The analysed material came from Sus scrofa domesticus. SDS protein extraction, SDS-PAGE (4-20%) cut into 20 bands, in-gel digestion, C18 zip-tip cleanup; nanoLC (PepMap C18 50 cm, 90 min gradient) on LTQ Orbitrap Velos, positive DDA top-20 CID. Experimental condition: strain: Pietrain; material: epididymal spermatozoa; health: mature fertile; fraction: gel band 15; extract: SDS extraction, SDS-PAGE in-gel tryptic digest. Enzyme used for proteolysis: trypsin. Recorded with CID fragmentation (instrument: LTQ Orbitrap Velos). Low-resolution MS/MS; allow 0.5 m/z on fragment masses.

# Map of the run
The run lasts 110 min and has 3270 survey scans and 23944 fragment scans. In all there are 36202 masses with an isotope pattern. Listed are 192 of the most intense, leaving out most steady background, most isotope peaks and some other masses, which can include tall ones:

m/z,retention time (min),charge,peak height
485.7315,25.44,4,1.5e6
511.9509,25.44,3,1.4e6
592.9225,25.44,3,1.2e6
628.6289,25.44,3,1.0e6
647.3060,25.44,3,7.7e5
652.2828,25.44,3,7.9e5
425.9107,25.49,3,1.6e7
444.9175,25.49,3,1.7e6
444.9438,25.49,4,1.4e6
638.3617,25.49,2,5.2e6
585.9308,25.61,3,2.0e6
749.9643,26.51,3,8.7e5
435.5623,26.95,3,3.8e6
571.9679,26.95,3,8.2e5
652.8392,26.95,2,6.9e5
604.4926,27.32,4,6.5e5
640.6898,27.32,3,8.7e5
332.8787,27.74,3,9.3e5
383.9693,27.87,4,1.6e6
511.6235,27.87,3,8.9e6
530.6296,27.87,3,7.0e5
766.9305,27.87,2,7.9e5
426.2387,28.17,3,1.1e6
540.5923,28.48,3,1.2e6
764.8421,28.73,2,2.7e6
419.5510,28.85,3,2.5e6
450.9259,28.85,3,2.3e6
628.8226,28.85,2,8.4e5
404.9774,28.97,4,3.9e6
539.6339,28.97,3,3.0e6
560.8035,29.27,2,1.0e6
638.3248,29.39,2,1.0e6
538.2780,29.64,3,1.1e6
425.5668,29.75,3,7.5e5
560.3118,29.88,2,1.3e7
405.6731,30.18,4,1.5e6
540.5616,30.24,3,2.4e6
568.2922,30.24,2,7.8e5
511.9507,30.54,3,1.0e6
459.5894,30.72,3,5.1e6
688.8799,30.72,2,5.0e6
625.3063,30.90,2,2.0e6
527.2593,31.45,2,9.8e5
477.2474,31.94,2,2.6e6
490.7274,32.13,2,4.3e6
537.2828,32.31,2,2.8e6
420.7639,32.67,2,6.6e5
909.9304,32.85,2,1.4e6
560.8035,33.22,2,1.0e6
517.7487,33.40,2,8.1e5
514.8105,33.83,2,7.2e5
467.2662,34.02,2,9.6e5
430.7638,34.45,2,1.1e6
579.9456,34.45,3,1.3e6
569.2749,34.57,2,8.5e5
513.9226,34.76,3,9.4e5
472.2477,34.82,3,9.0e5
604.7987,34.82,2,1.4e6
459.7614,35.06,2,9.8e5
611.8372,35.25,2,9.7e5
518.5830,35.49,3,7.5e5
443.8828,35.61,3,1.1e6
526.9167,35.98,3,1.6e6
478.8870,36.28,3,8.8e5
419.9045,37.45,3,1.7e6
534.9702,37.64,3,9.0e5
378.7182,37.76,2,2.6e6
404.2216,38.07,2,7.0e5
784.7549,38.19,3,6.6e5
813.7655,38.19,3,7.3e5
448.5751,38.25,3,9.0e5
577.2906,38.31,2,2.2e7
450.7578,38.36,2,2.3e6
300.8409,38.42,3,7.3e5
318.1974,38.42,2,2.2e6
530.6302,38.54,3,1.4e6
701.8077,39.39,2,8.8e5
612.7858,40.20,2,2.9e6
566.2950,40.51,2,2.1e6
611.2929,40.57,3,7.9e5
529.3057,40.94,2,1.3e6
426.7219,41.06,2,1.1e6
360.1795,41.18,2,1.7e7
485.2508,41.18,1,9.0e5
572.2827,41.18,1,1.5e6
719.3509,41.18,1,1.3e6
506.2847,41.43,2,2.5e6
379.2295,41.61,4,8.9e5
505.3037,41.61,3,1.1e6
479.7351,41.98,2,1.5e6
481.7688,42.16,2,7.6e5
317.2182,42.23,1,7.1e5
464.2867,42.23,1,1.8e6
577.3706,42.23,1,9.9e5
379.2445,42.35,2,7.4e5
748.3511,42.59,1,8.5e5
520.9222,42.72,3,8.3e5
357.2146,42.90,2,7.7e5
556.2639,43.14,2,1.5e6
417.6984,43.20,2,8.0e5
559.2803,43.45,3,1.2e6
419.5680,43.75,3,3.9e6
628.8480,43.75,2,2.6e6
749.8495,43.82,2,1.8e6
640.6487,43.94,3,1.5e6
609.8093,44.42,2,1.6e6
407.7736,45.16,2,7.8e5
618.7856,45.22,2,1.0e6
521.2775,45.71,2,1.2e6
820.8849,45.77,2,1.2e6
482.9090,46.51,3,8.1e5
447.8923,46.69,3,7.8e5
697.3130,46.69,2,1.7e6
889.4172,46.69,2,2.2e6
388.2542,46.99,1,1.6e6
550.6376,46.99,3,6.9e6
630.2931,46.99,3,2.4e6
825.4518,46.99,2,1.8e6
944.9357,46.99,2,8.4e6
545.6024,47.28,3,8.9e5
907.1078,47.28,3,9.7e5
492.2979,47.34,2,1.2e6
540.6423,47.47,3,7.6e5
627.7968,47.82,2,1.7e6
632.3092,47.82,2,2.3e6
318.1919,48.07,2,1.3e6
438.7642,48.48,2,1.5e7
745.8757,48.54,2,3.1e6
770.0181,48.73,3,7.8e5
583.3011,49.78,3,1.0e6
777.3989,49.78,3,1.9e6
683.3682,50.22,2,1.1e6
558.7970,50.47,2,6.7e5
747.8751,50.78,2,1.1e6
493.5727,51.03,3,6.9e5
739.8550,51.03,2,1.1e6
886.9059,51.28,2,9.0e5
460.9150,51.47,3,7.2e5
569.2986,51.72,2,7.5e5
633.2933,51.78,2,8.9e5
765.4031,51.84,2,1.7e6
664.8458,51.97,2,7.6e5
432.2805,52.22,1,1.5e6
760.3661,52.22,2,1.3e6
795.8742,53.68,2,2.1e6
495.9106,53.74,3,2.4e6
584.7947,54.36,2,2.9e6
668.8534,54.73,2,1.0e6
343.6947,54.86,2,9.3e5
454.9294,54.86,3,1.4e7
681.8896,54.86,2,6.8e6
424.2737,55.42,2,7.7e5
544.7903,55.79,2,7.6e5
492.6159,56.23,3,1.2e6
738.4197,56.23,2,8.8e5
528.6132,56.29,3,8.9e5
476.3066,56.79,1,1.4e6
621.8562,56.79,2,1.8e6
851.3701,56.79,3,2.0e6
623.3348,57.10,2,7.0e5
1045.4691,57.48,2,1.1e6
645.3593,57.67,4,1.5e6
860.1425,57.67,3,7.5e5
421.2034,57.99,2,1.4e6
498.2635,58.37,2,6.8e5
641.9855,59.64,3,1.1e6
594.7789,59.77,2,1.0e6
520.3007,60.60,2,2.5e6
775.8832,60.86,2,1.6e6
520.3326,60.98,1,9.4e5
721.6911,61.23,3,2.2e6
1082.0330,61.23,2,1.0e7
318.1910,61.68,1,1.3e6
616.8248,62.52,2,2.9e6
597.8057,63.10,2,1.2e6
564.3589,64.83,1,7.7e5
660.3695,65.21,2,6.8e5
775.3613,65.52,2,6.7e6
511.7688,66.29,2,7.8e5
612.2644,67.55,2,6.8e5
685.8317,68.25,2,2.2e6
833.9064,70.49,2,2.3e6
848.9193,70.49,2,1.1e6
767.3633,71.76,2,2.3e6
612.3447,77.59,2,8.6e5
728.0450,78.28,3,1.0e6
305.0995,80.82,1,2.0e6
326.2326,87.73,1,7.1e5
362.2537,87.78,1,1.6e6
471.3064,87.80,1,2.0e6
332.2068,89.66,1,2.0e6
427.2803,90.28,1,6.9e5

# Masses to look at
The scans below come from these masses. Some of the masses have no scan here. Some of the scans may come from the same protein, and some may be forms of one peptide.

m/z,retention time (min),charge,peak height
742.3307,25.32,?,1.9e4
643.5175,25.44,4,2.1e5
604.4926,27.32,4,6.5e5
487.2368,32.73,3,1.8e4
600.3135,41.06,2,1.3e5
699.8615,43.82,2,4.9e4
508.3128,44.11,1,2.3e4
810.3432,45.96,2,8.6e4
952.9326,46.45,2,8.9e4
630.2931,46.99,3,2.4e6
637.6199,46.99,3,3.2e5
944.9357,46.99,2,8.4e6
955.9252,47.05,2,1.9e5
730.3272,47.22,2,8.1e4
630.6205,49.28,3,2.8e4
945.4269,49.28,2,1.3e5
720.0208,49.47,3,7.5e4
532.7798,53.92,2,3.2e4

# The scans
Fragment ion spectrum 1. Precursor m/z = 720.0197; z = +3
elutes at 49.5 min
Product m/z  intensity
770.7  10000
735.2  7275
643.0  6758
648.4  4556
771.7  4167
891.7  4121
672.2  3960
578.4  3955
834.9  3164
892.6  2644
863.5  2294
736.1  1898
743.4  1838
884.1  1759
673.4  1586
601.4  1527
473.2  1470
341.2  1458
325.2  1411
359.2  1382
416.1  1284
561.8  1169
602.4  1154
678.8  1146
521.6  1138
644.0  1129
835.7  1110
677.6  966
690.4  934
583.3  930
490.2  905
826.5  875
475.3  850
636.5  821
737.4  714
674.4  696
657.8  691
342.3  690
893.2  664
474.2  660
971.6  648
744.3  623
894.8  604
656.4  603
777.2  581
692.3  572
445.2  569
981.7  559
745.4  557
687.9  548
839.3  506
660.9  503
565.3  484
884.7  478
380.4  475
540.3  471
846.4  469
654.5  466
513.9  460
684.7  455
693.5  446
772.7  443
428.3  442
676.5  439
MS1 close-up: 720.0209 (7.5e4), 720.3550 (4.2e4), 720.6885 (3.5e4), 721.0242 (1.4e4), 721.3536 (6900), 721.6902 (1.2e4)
Peak identities:
mz,ion
521.6,y8^2
578.4,y9^2 +N
643.0,y10^2 +E
735.2,y12^2 +AI
770.7,y13^2 +A
834.9,y14^2 +Q
863.5,y15^2 +G
891.7,y16^2 +G
971.6,y17^2 +C[Carbamidomethyl]
648.4,y17^3
672.2,b7-H2O
743.4,b8-H2O
359.2,b3-H2O or y5^2
416.1,b4-H2O or y6^2
473.2,b5-H2O or y7^2
690.4,b7 or y11-H2O^2
Peptide: ESC[Carbamidomethyl]GGQAAIENPNLC[Carbamidomethyl]LRLR
Probability correct: 0.99
Alternative assignments: none close

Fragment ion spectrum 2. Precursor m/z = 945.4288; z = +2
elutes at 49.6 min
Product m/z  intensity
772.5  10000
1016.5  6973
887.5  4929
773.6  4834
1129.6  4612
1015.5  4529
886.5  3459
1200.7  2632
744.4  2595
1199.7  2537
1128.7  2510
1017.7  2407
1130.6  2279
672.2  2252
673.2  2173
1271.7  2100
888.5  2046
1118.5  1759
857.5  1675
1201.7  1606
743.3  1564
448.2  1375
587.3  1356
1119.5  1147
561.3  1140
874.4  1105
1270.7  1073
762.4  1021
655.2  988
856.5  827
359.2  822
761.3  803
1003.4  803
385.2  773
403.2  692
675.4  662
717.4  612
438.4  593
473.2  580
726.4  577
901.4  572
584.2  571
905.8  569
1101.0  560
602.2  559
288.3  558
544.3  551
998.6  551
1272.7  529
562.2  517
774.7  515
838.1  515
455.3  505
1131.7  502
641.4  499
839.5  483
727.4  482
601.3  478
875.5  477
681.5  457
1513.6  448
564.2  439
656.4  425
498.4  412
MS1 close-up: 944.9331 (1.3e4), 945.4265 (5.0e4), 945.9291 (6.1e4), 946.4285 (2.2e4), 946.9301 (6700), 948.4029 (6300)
Peak identities:
mz,ion
288.3,y2 +LR
448.2,y3 +C[Carbamidomethyl]
561.3,y4 +L
675.4,y5 +N
772.5,y6 +P
887.5,y7 +N[Deamidated]
1016.5,y8 +E
1129.6,y9 +I
1200.7,y10 +A
1271.7,y11 +A
761.3,b8
874.4,b9 +I
1003.4,b10 +E
1118.5,b11 +N[Deamidated]
544.3,y4-NH3
998.6,y8-H2O
359.2,b3-H2O
473.2,b5-H2O
601.3,b6-H2O
602.2,b6-NH3
672.2,b7-H2O
743.3,b8-H2O
856.5,b9-H2O
857.5,b9-NH3
562.2,y4+i
773.6,y6+i
875.5,b9+i
888.5,y7+i
1017.7,y8+i
1119.5,b11+i
1130.6,y9+i
1201.7,y10+i
1272.7,y11+i
Peptide: ESC[Carbamidomethyl]GGQAAIEN[Deamidated]PNLC[Carbamidomethyl]LR
Probability correct: 0.98
Alternative assignments: none close

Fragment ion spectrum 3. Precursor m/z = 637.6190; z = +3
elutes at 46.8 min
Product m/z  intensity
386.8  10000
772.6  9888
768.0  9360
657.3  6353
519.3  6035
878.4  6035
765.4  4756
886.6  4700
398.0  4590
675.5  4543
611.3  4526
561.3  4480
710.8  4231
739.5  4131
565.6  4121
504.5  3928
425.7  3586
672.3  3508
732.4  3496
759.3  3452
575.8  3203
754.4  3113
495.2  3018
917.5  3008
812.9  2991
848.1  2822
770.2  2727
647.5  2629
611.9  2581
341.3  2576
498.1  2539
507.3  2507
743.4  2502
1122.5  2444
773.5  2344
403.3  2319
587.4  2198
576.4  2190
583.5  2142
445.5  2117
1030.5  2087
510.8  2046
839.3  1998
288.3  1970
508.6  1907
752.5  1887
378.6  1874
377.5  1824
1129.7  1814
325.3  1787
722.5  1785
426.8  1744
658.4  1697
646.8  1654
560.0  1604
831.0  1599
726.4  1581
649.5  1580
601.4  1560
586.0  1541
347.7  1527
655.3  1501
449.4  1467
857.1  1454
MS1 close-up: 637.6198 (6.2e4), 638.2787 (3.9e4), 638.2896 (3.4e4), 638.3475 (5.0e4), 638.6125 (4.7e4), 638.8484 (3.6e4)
Compared with scan 2, the neutral mass is about 20.99 Da heavier. Shared peaks include scan 2's y2, y4, y5 and y6.
Peak identities:
mz,ion
288.3,y2 +LR
561.3,y4 +LC[Carbamidomethyl]
675.5,y5 +N
772.6,y6 +P
386.8,y6^2
886.6,y7 +N
519.3,y8^2 +E[Cation:Na]
575.8,y9^2 +I
611.3,y10^2 +A
646.8,y11^2 +A
710.8,y12^2 +Q
739.5,y13^2 +G
768.0,y14^2 +G
848.1,y15^2 +C[Carbamidomethyl]
732.4,b14^2
601.4,b6-H2O
672.3,b7-H2O
504.5,b10-H2O^2
773.5,y6+i
Peptide: ESC[Carbamidomethyl]GGQAAIENPNLC[Carbamidomethyl]LR with a sodium ion in place of a proton (+21.982 Da) (unlocalised)
Probability correct: 0.90
Alternative assignments: none close

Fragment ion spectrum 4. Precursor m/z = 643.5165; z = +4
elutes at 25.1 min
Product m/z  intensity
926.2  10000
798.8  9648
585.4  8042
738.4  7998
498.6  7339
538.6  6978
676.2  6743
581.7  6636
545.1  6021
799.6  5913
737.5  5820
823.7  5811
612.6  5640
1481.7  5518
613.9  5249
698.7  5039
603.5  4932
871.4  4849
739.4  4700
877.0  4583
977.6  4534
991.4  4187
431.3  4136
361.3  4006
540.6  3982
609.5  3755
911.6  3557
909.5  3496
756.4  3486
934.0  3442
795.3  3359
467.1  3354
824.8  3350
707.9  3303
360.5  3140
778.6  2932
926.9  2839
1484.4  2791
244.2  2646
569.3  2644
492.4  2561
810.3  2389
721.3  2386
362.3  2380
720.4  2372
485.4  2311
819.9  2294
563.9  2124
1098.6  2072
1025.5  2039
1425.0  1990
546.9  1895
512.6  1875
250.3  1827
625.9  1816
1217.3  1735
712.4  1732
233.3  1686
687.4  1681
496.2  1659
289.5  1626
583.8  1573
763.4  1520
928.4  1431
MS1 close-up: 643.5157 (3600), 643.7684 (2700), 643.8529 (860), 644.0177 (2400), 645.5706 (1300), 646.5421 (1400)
Peak identities:
mz,ion
721.3,y5
361.3,y5^2
810.3,y18^3
467.1,b3 +C[Pyro-carbamidomethyl]C[Carbamidomethyl]Y
738.4,b5 +RD
795.3,b6 +G
1217.3,b9 +VC[Carbamidomethyl]Y
819.9,b12^2 +HQR
546.9,b12^3
926.2,b14^2 +PD
698.7,b16^3 +EN
720.4,b5-H2O
609.5,y9^2 or b9^2
739.4,b5+i
Peptide: C[Pyro-carbamidomethyl]C[Carbamidomethyl]YRDGVC[Carbamidomethyl]YHQRPDENM[Oxidation]RR
Probability correct: 0.65
Alternative assignments: none close

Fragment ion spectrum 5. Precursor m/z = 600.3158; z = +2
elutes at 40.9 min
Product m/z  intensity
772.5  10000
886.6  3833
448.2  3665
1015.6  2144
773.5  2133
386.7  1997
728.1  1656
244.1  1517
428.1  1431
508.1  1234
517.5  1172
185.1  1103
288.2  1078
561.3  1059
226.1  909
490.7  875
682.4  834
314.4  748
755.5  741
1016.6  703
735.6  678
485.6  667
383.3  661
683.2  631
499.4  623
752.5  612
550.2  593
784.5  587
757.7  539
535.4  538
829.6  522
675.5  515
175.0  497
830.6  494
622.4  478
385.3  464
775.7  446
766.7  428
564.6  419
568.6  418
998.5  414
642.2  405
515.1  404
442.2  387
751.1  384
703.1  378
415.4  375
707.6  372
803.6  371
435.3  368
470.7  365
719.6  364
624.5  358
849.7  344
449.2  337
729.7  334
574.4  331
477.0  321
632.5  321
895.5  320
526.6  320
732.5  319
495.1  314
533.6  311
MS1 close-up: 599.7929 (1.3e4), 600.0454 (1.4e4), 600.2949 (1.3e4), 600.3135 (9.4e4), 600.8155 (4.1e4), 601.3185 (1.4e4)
Compared with scan 2, the neutral mass is about 690.23 Da lighter. Shared peaks include that scan's y2, y3, y4, y5 and y6. Shifted by that mass: that scan's b11 to 428.1 (b4 here).
Peak identities:
mz,ion
175.0,y1 +R
288.2,y2 +L
448.2,y3 +C[Carbamidomethyl]
561.3,y4 +L
675.5,y5 +N
772.5,y6 +P
386.7,y6^2
886.6,y7 +N
1015.6,y8 +E
185.1,b2 +AI
314.4,b3 +E
428.1,b4 +N
752.5,b7 +PNL
998.5,y8-NH3
622.4,b6-NH3
895.5,b8-NH3
508.1,b5-NH3 or y8^2
449.2,y3+i
773.5,y6+i
1016.6,y8+i
Peptide: AIENPNLC[Carbamidomethyl]LR
Probability correct: 0.99
Alternative assignments: none close

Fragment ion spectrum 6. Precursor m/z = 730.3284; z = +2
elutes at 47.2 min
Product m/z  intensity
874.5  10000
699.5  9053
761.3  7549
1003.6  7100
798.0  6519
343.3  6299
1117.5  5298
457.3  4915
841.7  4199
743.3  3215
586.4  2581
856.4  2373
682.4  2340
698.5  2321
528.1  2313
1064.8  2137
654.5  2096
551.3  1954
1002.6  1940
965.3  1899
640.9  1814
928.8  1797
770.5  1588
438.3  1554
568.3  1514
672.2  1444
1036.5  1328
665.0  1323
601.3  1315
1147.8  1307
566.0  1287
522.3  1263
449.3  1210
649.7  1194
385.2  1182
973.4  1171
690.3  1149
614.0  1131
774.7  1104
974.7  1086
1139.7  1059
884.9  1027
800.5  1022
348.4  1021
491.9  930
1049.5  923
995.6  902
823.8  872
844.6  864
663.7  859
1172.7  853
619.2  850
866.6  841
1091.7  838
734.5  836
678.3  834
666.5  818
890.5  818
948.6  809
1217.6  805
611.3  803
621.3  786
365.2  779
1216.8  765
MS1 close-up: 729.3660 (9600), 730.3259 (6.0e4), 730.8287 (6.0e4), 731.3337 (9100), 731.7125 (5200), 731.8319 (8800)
Compared with scan 2, the neutral mass is about 430.20 Da lighter. Shared peaks include scan 2's b8, b9 and b10. Moved by the same mass: that scan's y7 to 457.3 (y4 here), y8 to 586.4 (y5 here), y9 to 699.5 (y6 here), y10 to 770.5 (y7 here), y11 to 841.7 (y8 here).
Peak identities:
mz,ion
343.3,y3 +PNL
457.3,y4 +N
586.4,y5 +E
699.5,y6 +I
770.5,y7 +A
841.7,y8 +A
619.2,b6
690.3,b7 +A
761.3,b8 +A
874.5,b9 +I
1003.6,b10 +E
1117.5,b11 +N
568.3,y5-H2O
682.4,y6-NH3
601.3,b6-H2O
672.2,b7-H2O
743.3,b8-H2O
856.4,b9-H2O
Peptide: ESC[Carbamidomethyl]GGQAAIENPNL
Probability correct: 0.90
Alternative assignments: none close

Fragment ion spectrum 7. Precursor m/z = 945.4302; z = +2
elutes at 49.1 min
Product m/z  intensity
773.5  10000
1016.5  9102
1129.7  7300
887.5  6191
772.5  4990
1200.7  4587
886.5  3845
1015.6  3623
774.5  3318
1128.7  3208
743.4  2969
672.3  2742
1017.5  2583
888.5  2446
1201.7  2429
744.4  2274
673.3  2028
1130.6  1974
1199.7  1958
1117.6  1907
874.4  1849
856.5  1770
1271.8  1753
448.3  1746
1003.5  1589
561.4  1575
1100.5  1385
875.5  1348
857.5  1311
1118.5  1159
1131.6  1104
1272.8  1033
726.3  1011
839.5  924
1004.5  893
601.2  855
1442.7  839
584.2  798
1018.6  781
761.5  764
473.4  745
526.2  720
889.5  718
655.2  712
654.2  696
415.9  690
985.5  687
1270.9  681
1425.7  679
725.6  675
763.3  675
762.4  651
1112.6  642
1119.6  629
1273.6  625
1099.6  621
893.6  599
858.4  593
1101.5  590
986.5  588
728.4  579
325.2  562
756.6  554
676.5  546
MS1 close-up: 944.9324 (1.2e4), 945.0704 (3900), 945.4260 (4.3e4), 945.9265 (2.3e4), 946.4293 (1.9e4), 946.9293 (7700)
Same precursor as scan 2. A modification may sit on another residue here, which would move the fragments between the two sites. The peaks in common include that scan's b10, y3, y4, y7, y8, y9, y10 and y11.
Peak identities:
mz,ion
448.3,y3 +C[Carbamidomethyl]LR
561.4,y4 +L
676.5,y5 +N[Deamidated]
773.5,y6 +P
887.5,y7 +N
1016.5,y8 +E
1129.7,y9 +I
1200.7,y10 +A
1271.8,y11 +A
761.5,b8
874.4,b9 +I
1003.5,b10 +E
1117.6,b11 +N
1442.7,b14 +PN[Deamidated]L
1112.6,y9-NH3
473.4,b5-H2O
601.2,b6-H2O
672.3,b7-H2O
743.4,b8-H2O
856.5,b9-H2O
985.5,b10-H2O
1099.6,b11-H2O
1100.5,b11-NH3
1425.7,b14-NH3
774.5,y6+i
888.5,y7+i
1004.5,b10+i
1017.5,y8+i
1101.5,b11-NH3+i
1118.5,b11+i
1130.6,y9+i
1201.7,y10+i
1272.8,y11+i
Peptide: ESC[Carbamidomethyl]GGQAAIENPN[Deamidated]LC[Carbamidomethyl]LR
Probability correct: 0.75
Alternative assignments: ESC[Carbamidomethyl]GGQAAIEN[Deamidated]PNLC[Carbamidomethyl]LR 0.25
Same sequence; the site is what is uncertain.

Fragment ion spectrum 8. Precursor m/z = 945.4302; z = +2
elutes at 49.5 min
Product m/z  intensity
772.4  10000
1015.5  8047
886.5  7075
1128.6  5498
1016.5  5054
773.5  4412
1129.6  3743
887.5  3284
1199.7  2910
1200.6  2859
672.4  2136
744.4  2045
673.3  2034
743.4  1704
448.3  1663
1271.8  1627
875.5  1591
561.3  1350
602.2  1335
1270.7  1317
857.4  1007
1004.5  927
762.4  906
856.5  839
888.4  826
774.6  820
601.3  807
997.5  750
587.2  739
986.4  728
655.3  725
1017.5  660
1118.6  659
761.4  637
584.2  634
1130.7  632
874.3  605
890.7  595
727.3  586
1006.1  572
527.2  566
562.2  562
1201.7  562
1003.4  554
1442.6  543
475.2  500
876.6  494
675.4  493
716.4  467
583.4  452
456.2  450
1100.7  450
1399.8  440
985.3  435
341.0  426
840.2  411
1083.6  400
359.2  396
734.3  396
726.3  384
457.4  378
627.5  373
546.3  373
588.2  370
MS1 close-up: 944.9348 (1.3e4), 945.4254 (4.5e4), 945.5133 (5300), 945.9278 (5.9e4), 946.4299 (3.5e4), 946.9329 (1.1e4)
The same precursor as scan 2 and at about the same time. Recurring here: scan 2's y3, y4, y5, y6, y7, y8, y9 and y11.
Peak identities:
mz,ion
448.3,y3 +C[Carbamidomethyl]LR
561.3,y4 +L
675.4,y5 +N
772.4,y6 +P
887.5,y7 +N[Deamidated]
1016.5,y8 +E
1129.6,y9 +I
1271.8,y11 +AA
1399.8,y12 +Q
761.4,b8
874.3,b9 +I
1003.4,b10 +E
1118.6,b11 +N[Deamidated]
1442.6,b14 +PNL
359.2,b3-H2O
602.2,b6-NH3
672.4,b7-H2O
743.4,b8-H2O
744.4,b8-NH3
856.5,b9-H2O
857.4,b9-NH3
986.4,b10-NH3
601.3,b6-H2O or y10^2
562.2,y4+i
773.5,y6+i
888.4,y7+i
1017.5,y8+i
1130.7,y9+i
Peptide: ESC[Carbamidomethyl]GGQAAIEN[Deamidated]PNLC[Carbamidomethyl]LR
Probability correct: 0.90
Alternative assignments: none close

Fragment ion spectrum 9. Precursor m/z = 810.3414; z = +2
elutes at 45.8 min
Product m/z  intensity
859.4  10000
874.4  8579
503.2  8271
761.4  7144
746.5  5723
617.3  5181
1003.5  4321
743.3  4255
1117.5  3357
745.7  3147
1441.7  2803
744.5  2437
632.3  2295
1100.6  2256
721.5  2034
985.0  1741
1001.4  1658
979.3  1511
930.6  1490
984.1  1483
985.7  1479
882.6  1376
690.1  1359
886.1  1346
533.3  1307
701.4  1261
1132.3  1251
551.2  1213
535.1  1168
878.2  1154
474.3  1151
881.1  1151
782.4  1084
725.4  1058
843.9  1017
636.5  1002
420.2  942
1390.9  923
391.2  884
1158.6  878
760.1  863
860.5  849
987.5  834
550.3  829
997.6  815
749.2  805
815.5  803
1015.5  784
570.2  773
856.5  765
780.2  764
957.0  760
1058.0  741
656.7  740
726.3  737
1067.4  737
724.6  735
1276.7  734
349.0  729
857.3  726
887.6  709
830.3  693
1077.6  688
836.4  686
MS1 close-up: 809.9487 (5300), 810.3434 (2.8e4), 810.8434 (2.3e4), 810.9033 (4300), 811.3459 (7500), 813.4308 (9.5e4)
Against scan 6, the neutral mass is about 160.03 Da heavier. Recurring here: that scan's b7, b8, b9, b10 and b11. Moved by the same mass: scan 6's y3 to 503.2 (y4 here), y4 to 617.3 (y5 here), y5 to 746.5 (y6 here), y6 to 859.4 (y7 here), y7 to 930.6 (y8 here).
Peak identities:
mz,ion
503.2,y4
617.3,y5 +N
746.5,y6 +E
859.4,y7 +I
930.6,y8 +A
1001.4,y9 +A
690.1,b7
761.4,b8 +A
874.4,b9 +I
1003.5,b10 +E
1117.5,b11 +N
1441.7,b14 +PNL
743.3,b8-H2O
856.5,b9-H2O
1100.6,b11-NH3
349.0,a3
860.5,y7+i
Peptide: ESC[Carbamidomethyl]GGQAAIENPNLC[Carbamidomethyl]
Probability correct: 0.99
Alternative assignments: none close

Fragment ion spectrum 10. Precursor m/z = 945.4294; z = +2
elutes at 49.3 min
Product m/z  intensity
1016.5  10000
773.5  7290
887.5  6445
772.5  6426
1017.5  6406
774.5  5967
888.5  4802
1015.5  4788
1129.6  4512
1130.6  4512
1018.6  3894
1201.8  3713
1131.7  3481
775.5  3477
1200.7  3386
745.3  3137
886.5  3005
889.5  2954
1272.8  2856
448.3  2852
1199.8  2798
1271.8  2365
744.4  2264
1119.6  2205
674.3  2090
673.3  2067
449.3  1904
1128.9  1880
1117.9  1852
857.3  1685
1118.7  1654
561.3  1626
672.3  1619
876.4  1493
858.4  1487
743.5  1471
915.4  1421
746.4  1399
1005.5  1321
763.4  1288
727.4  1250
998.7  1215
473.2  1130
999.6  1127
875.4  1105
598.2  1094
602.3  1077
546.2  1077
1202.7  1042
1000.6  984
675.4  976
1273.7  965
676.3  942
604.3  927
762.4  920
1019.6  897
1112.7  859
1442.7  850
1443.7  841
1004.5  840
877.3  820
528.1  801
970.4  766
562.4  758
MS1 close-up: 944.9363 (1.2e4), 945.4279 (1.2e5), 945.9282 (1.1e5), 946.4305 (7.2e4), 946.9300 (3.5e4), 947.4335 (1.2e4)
Peak identities:
mz,ion
448.3,y3 +C[Carbamidomethyl]LR
561.3,y4 +L
772.5,y6 +PN
887.5,y7 +N[Deamidated]
1016.5,y8 +E
1129.6,y9 +I
1200.7,y10 +A
1271.8,y11 +A
1442.7,b14
473.2,b5-H2O
602.3,b6-NH3
672.3,b7-H2O
673.3,b7-NH3
744.4,b8-NH3
857.3,b9-NH3
562.4,y4+i
1017.5,y8+i
1443.7,b14+i
Peptide: ESC[Carbamidomethyl]GGQAAIEN[Deamidated]PNLC[Carbamidomethyl]LR
Probability correct: 0.35
Alternative assignments: ESC[Carbamidomethyl]GGQ[Deamidated]AAIENPNLC[Carbamidomethyl]LR 0.30; ESC[Carbamidomethyl]GGQAAIENPN[Deamidated]LC[Carbamidomethyl]LR 0.10
Same sequence; the site is what is uncertain.

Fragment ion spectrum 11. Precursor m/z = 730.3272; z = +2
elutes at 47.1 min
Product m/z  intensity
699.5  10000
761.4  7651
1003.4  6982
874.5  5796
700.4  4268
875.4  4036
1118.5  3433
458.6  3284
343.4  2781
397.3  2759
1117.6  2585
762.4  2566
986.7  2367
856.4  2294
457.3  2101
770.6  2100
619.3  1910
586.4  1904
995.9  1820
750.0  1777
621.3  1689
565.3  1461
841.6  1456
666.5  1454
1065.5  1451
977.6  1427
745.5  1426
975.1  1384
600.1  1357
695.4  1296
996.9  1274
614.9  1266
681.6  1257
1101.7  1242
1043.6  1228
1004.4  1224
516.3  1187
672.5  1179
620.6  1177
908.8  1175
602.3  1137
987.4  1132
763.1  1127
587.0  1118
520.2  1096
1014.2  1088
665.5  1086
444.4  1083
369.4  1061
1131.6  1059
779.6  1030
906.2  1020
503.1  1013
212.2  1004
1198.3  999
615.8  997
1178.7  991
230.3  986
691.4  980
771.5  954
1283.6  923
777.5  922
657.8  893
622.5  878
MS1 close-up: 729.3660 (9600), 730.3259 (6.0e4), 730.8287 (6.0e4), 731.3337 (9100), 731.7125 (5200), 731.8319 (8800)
The same precursor as scan 6 and at about the same time. Shared peaks include that scan's b10, b11, y3, y4, y5, y6, y7 and y8.
Peak identities:
mz,ion
343.4,y3 +PNL
457.3,y4 +N
586.4,y5 +E
699.5,y6 +I
770.6,y7 +A
841.6,y8 +A
619.3,b6
761.4,b8 +AA
874.5,b9 +I
1003.4,b10 +E
1117.6,b11 +N
602.3,b6-NH3
856.4,b9-H2O
700.4,y6+i
762.4,b8+i
771.5,y7+i
875.4,b9+i
1004.4,b10+i
Peptide: ESC[Carbamidomethyl]GGQAAIENPNL
Probability correct: 0.90
Alternative assignments: none close

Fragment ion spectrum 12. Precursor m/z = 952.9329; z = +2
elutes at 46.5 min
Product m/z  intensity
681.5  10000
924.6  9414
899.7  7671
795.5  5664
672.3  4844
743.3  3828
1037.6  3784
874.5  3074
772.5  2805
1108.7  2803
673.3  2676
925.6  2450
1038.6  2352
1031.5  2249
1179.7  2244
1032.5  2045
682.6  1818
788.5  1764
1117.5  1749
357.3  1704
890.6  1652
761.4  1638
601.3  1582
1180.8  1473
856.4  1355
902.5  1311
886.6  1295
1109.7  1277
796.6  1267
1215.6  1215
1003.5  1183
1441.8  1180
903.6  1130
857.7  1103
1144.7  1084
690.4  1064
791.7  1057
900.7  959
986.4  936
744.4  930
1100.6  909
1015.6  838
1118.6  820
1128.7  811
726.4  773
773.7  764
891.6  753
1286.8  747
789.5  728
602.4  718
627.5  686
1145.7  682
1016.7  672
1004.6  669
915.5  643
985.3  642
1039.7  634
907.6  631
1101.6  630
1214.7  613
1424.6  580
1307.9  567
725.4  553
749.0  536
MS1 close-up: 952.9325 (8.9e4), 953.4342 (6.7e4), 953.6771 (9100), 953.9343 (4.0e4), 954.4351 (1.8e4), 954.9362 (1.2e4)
Peak identities: nothing assigned
Peptide: unassigned

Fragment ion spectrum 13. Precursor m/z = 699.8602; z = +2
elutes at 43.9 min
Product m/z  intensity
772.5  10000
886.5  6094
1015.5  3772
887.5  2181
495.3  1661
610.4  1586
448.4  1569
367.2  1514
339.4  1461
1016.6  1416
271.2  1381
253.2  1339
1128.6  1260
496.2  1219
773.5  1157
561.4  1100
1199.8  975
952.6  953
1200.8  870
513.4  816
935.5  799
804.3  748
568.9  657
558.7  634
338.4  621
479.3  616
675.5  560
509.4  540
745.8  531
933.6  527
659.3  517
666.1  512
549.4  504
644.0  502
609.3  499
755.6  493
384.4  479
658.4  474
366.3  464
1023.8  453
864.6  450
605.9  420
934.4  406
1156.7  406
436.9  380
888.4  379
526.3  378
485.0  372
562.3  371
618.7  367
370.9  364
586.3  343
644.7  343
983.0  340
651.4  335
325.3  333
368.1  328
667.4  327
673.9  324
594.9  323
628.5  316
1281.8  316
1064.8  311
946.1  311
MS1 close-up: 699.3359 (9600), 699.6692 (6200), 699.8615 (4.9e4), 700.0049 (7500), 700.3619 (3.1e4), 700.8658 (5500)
Against scan 5, this peptide measures about 199.09 Da heavier. Shared peaks include that scan's y3, y4, y5, y6, y7 and y8. Shifted by that mass: that scan's b2 to 384.4 (b4 here), b3 to 513.4 (b5 here).
Peak identities:
mz,ion
448.4,y3 +C[Carbamidomethyl]LR
561.4,y4 +L
675.5,y5 +N
772.5,y6 +P
886.5,y7 +N
1015.5,y8 +E
1128.6,y9 +I
1199.8,y10 +A
271.2,b3 +QAA
384.4,b4 +I
513.4,b5 +E
658.4,y5-NH3
755.6,y6-NH3
253.2,b3-H2O
366.3,b4-H2O
367.2,b4-NH3
495.3,b5-H2O
609.3,b6-H2O
610.4,b6-NH3
933.6,b9-H2O
368.1,b4-NH3+i
562.3,y4+i
773.5,y6+i
887.5,y7+i
1016.6,y8+i
1200.8,y10+i
Peptide: QAAIENPNLC[Carbamidomethyl]LR
Probability correct: 0.99
Alternative assignments: none close

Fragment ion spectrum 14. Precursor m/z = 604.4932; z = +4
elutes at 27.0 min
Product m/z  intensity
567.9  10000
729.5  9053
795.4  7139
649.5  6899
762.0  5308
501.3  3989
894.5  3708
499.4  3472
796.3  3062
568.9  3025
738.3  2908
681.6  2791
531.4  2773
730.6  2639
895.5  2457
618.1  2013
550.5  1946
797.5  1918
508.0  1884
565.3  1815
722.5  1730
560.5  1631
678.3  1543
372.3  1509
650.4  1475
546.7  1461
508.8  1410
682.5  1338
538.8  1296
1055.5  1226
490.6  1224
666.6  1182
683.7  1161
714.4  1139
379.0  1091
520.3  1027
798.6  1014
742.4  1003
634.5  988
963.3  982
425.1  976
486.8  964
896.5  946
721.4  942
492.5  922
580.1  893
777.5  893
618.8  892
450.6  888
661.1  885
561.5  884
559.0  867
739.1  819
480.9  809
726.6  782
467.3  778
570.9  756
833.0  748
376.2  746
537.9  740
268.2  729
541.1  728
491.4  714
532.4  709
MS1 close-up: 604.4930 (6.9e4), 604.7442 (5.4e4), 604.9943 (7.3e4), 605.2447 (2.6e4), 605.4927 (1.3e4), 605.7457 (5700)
Peak identities:
mz,ion
565.3,y4
777.5,y6 +PD
531.4,y8^2 +QR
681.6,y10^2 +YH
738.3,b5
795.4,b6 +G
894.5,b7 +V
721.4,b5-NH3
739.1,b5+i
796.3,b6+i
895.5,b7+i
Peptide: C[Pyro-carbamidomethyl]C[Carbamidomethyl]YRDGVC[Carbamidomethyl]YHQRPDENM[Oxidation]R
Probability correct: 0.40
Alternative assignments: none close

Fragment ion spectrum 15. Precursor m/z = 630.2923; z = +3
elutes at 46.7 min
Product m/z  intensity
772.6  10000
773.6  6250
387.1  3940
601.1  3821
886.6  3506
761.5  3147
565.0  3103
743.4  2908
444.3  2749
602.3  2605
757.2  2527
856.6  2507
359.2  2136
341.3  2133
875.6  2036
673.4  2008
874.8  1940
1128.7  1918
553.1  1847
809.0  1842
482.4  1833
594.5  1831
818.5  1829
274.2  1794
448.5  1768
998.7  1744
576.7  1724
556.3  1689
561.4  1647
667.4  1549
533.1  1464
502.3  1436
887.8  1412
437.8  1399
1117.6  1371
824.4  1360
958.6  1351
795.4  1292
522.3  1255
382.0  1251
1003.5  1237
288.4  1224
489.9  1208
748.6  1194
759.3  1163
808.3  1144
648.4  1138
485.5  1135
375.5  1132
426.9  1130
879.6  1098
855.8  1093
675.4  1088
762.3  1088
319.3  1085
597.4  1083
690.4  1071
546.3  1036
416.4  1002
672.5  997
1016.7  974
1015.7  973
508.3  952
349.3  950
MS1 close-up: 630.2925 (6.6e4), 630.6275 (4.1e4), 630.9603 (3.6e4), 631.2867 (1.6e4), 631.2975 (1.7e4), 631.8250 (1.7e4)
Relative to scan 2, this peptide measures about 0.99 Da lighter. Recurring here: that scan's b8, b10, y2, y3, y4, y5 and y6.
Peak identities:
mz,ion
288.4,y2 +LR
448.5,y3 +C[Carbamidomethyl]
561.4,y4 +L
675.4,y5 +N
772.6,y6 +P
387.1,y6^2
886.6,y7 +N
1015.7,y8 +E
1128.7,y9 +I
565.0,y9^2
757.2,y14^2
690.4,b7
761.5,b8 +A
437.8,b9^2 +I
1003.5,b10 +E
502.3,b10^2
1117.6,b11 +N
673.4,b7-NH3
743.4,b8-H2O
349.3,a3
762.3,b8+i
773.6,y6+i
887.8,y7+i
Peptide: ESC[Carbamidomethyl]GGQAAIENPNLC[Carbamidomethyl]LR
Probability correct: 0.99
Alternative assignments: none close

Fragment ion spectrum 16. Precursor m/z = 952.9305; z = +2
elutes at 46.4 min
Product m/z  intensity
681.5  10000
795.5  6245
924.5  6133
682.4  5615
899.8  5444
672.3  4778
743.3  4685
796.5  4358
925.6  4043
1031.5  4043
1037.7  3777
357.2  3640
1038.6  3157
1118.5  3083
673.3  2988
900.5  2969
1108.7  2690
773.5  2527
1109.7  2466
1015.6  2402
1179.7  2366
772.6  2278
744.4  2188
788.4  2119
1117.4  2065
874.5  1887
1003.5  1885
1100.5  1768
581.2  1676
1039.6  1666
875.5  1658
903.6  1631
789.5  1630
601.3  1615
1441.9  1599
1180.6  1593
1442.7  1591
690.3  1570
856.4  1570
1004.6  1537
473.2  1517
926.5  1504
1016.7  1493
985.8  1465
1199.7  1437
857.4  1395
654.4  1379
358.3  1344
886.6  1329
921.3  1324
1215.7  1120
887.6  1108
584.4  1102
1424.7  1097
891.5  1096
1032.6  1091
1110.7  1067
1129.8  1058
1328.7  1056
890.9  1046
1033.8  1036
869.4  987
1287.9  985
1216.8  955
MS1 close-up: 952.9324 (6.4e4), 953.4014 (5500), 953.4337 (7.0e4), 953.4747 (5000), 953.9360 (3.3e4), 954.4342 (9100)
Peak identities: nothing assigned
Peptide: no reliable match

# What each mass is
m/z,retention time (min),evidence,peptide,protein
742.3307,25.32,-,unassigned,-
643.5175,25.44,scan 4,C[Pyro-carbamidomethyl]C[Carbamidomethyl]YRDGVC[Carbamidomethyl]YHQRPDENM[Oxidation]RR (uncertain),"TMEM190, if the peptide is right"
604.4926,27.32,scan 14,C[Pyro-carbamidomethyl]C[Carbamidomethyl]YRDGVC[Carbamidomethyl]YHQRPDENM[Oxidation]R (only a guess),"TMEM190, if the peptide is right"
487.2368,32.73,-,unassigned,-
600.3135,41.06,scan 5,AIENPNLC[Carbamidomethyl]LR,TMEM190
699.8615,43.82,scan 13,QAAIENPNLC[Carbamidomethyl]LR,TMEM190
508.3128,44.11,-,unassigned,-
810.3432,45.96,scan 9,ESC[Carbamidomethyl]GGQAAIENPNLC[Carbamidomethyl],TMEM190
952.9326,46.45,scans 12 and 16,unassigned,-
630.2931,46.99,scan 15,ESC[Carbamidomethyl]GGQAAIENPNLC[Carbamidomethyl]LR,TMEM190
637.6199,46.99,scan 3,"ESC[Carbamidomethyl]GGQAAIENPNLC[Carbamidomethyl]LR and a sodium ion in place of a proton (+21.982 Da), position not fixed by the fragments",TMEM190
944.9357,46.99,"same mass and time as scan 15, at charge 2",ESC[Carbamidomethyl]GGQAAIENPNLC[Carbamidomethyl]LR,TMEM190
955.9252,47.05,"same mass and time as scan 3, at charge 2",ESC[Carbamidomethyl]GGQAAIENPNLC[Carbamidomethyl]LR with a sodium ion in place of a proton (+21.982 Da) (unlocalised),TMEM190
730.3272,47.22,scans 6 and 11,ESC[Carbamidomethyl]GGQAAIENPNL,TMEM190
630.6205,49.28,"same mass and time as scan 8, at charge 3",ESC[Carbamidomethyl]GGQAAIEN[Deamidated]PNLC[Carbamidomethyl]LR,TMEM190
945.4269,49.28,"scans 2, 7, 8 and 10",ESC[Carbamidomethyl]GGQAAIEN[Deamidated]PNLC[Carbamidomethyl]LR,TMEM190
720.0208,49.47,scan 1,ESC[Carbamidomethyl]GGQAAIENPNLC[Carbamidomethyl]LRLR,TMEM190
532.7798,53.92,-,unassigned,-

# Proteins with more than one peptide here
- Scans 1, 2, 3, 5, 6, 7, 8, 9, 11, 13 and 15: 6 peptides of Transmembrane protein 190 (TMEM190, A0A8D1UJD2). These scans cover residues 41-59 of its 181 residues. Scans 4, 10 and 14 may belong here too.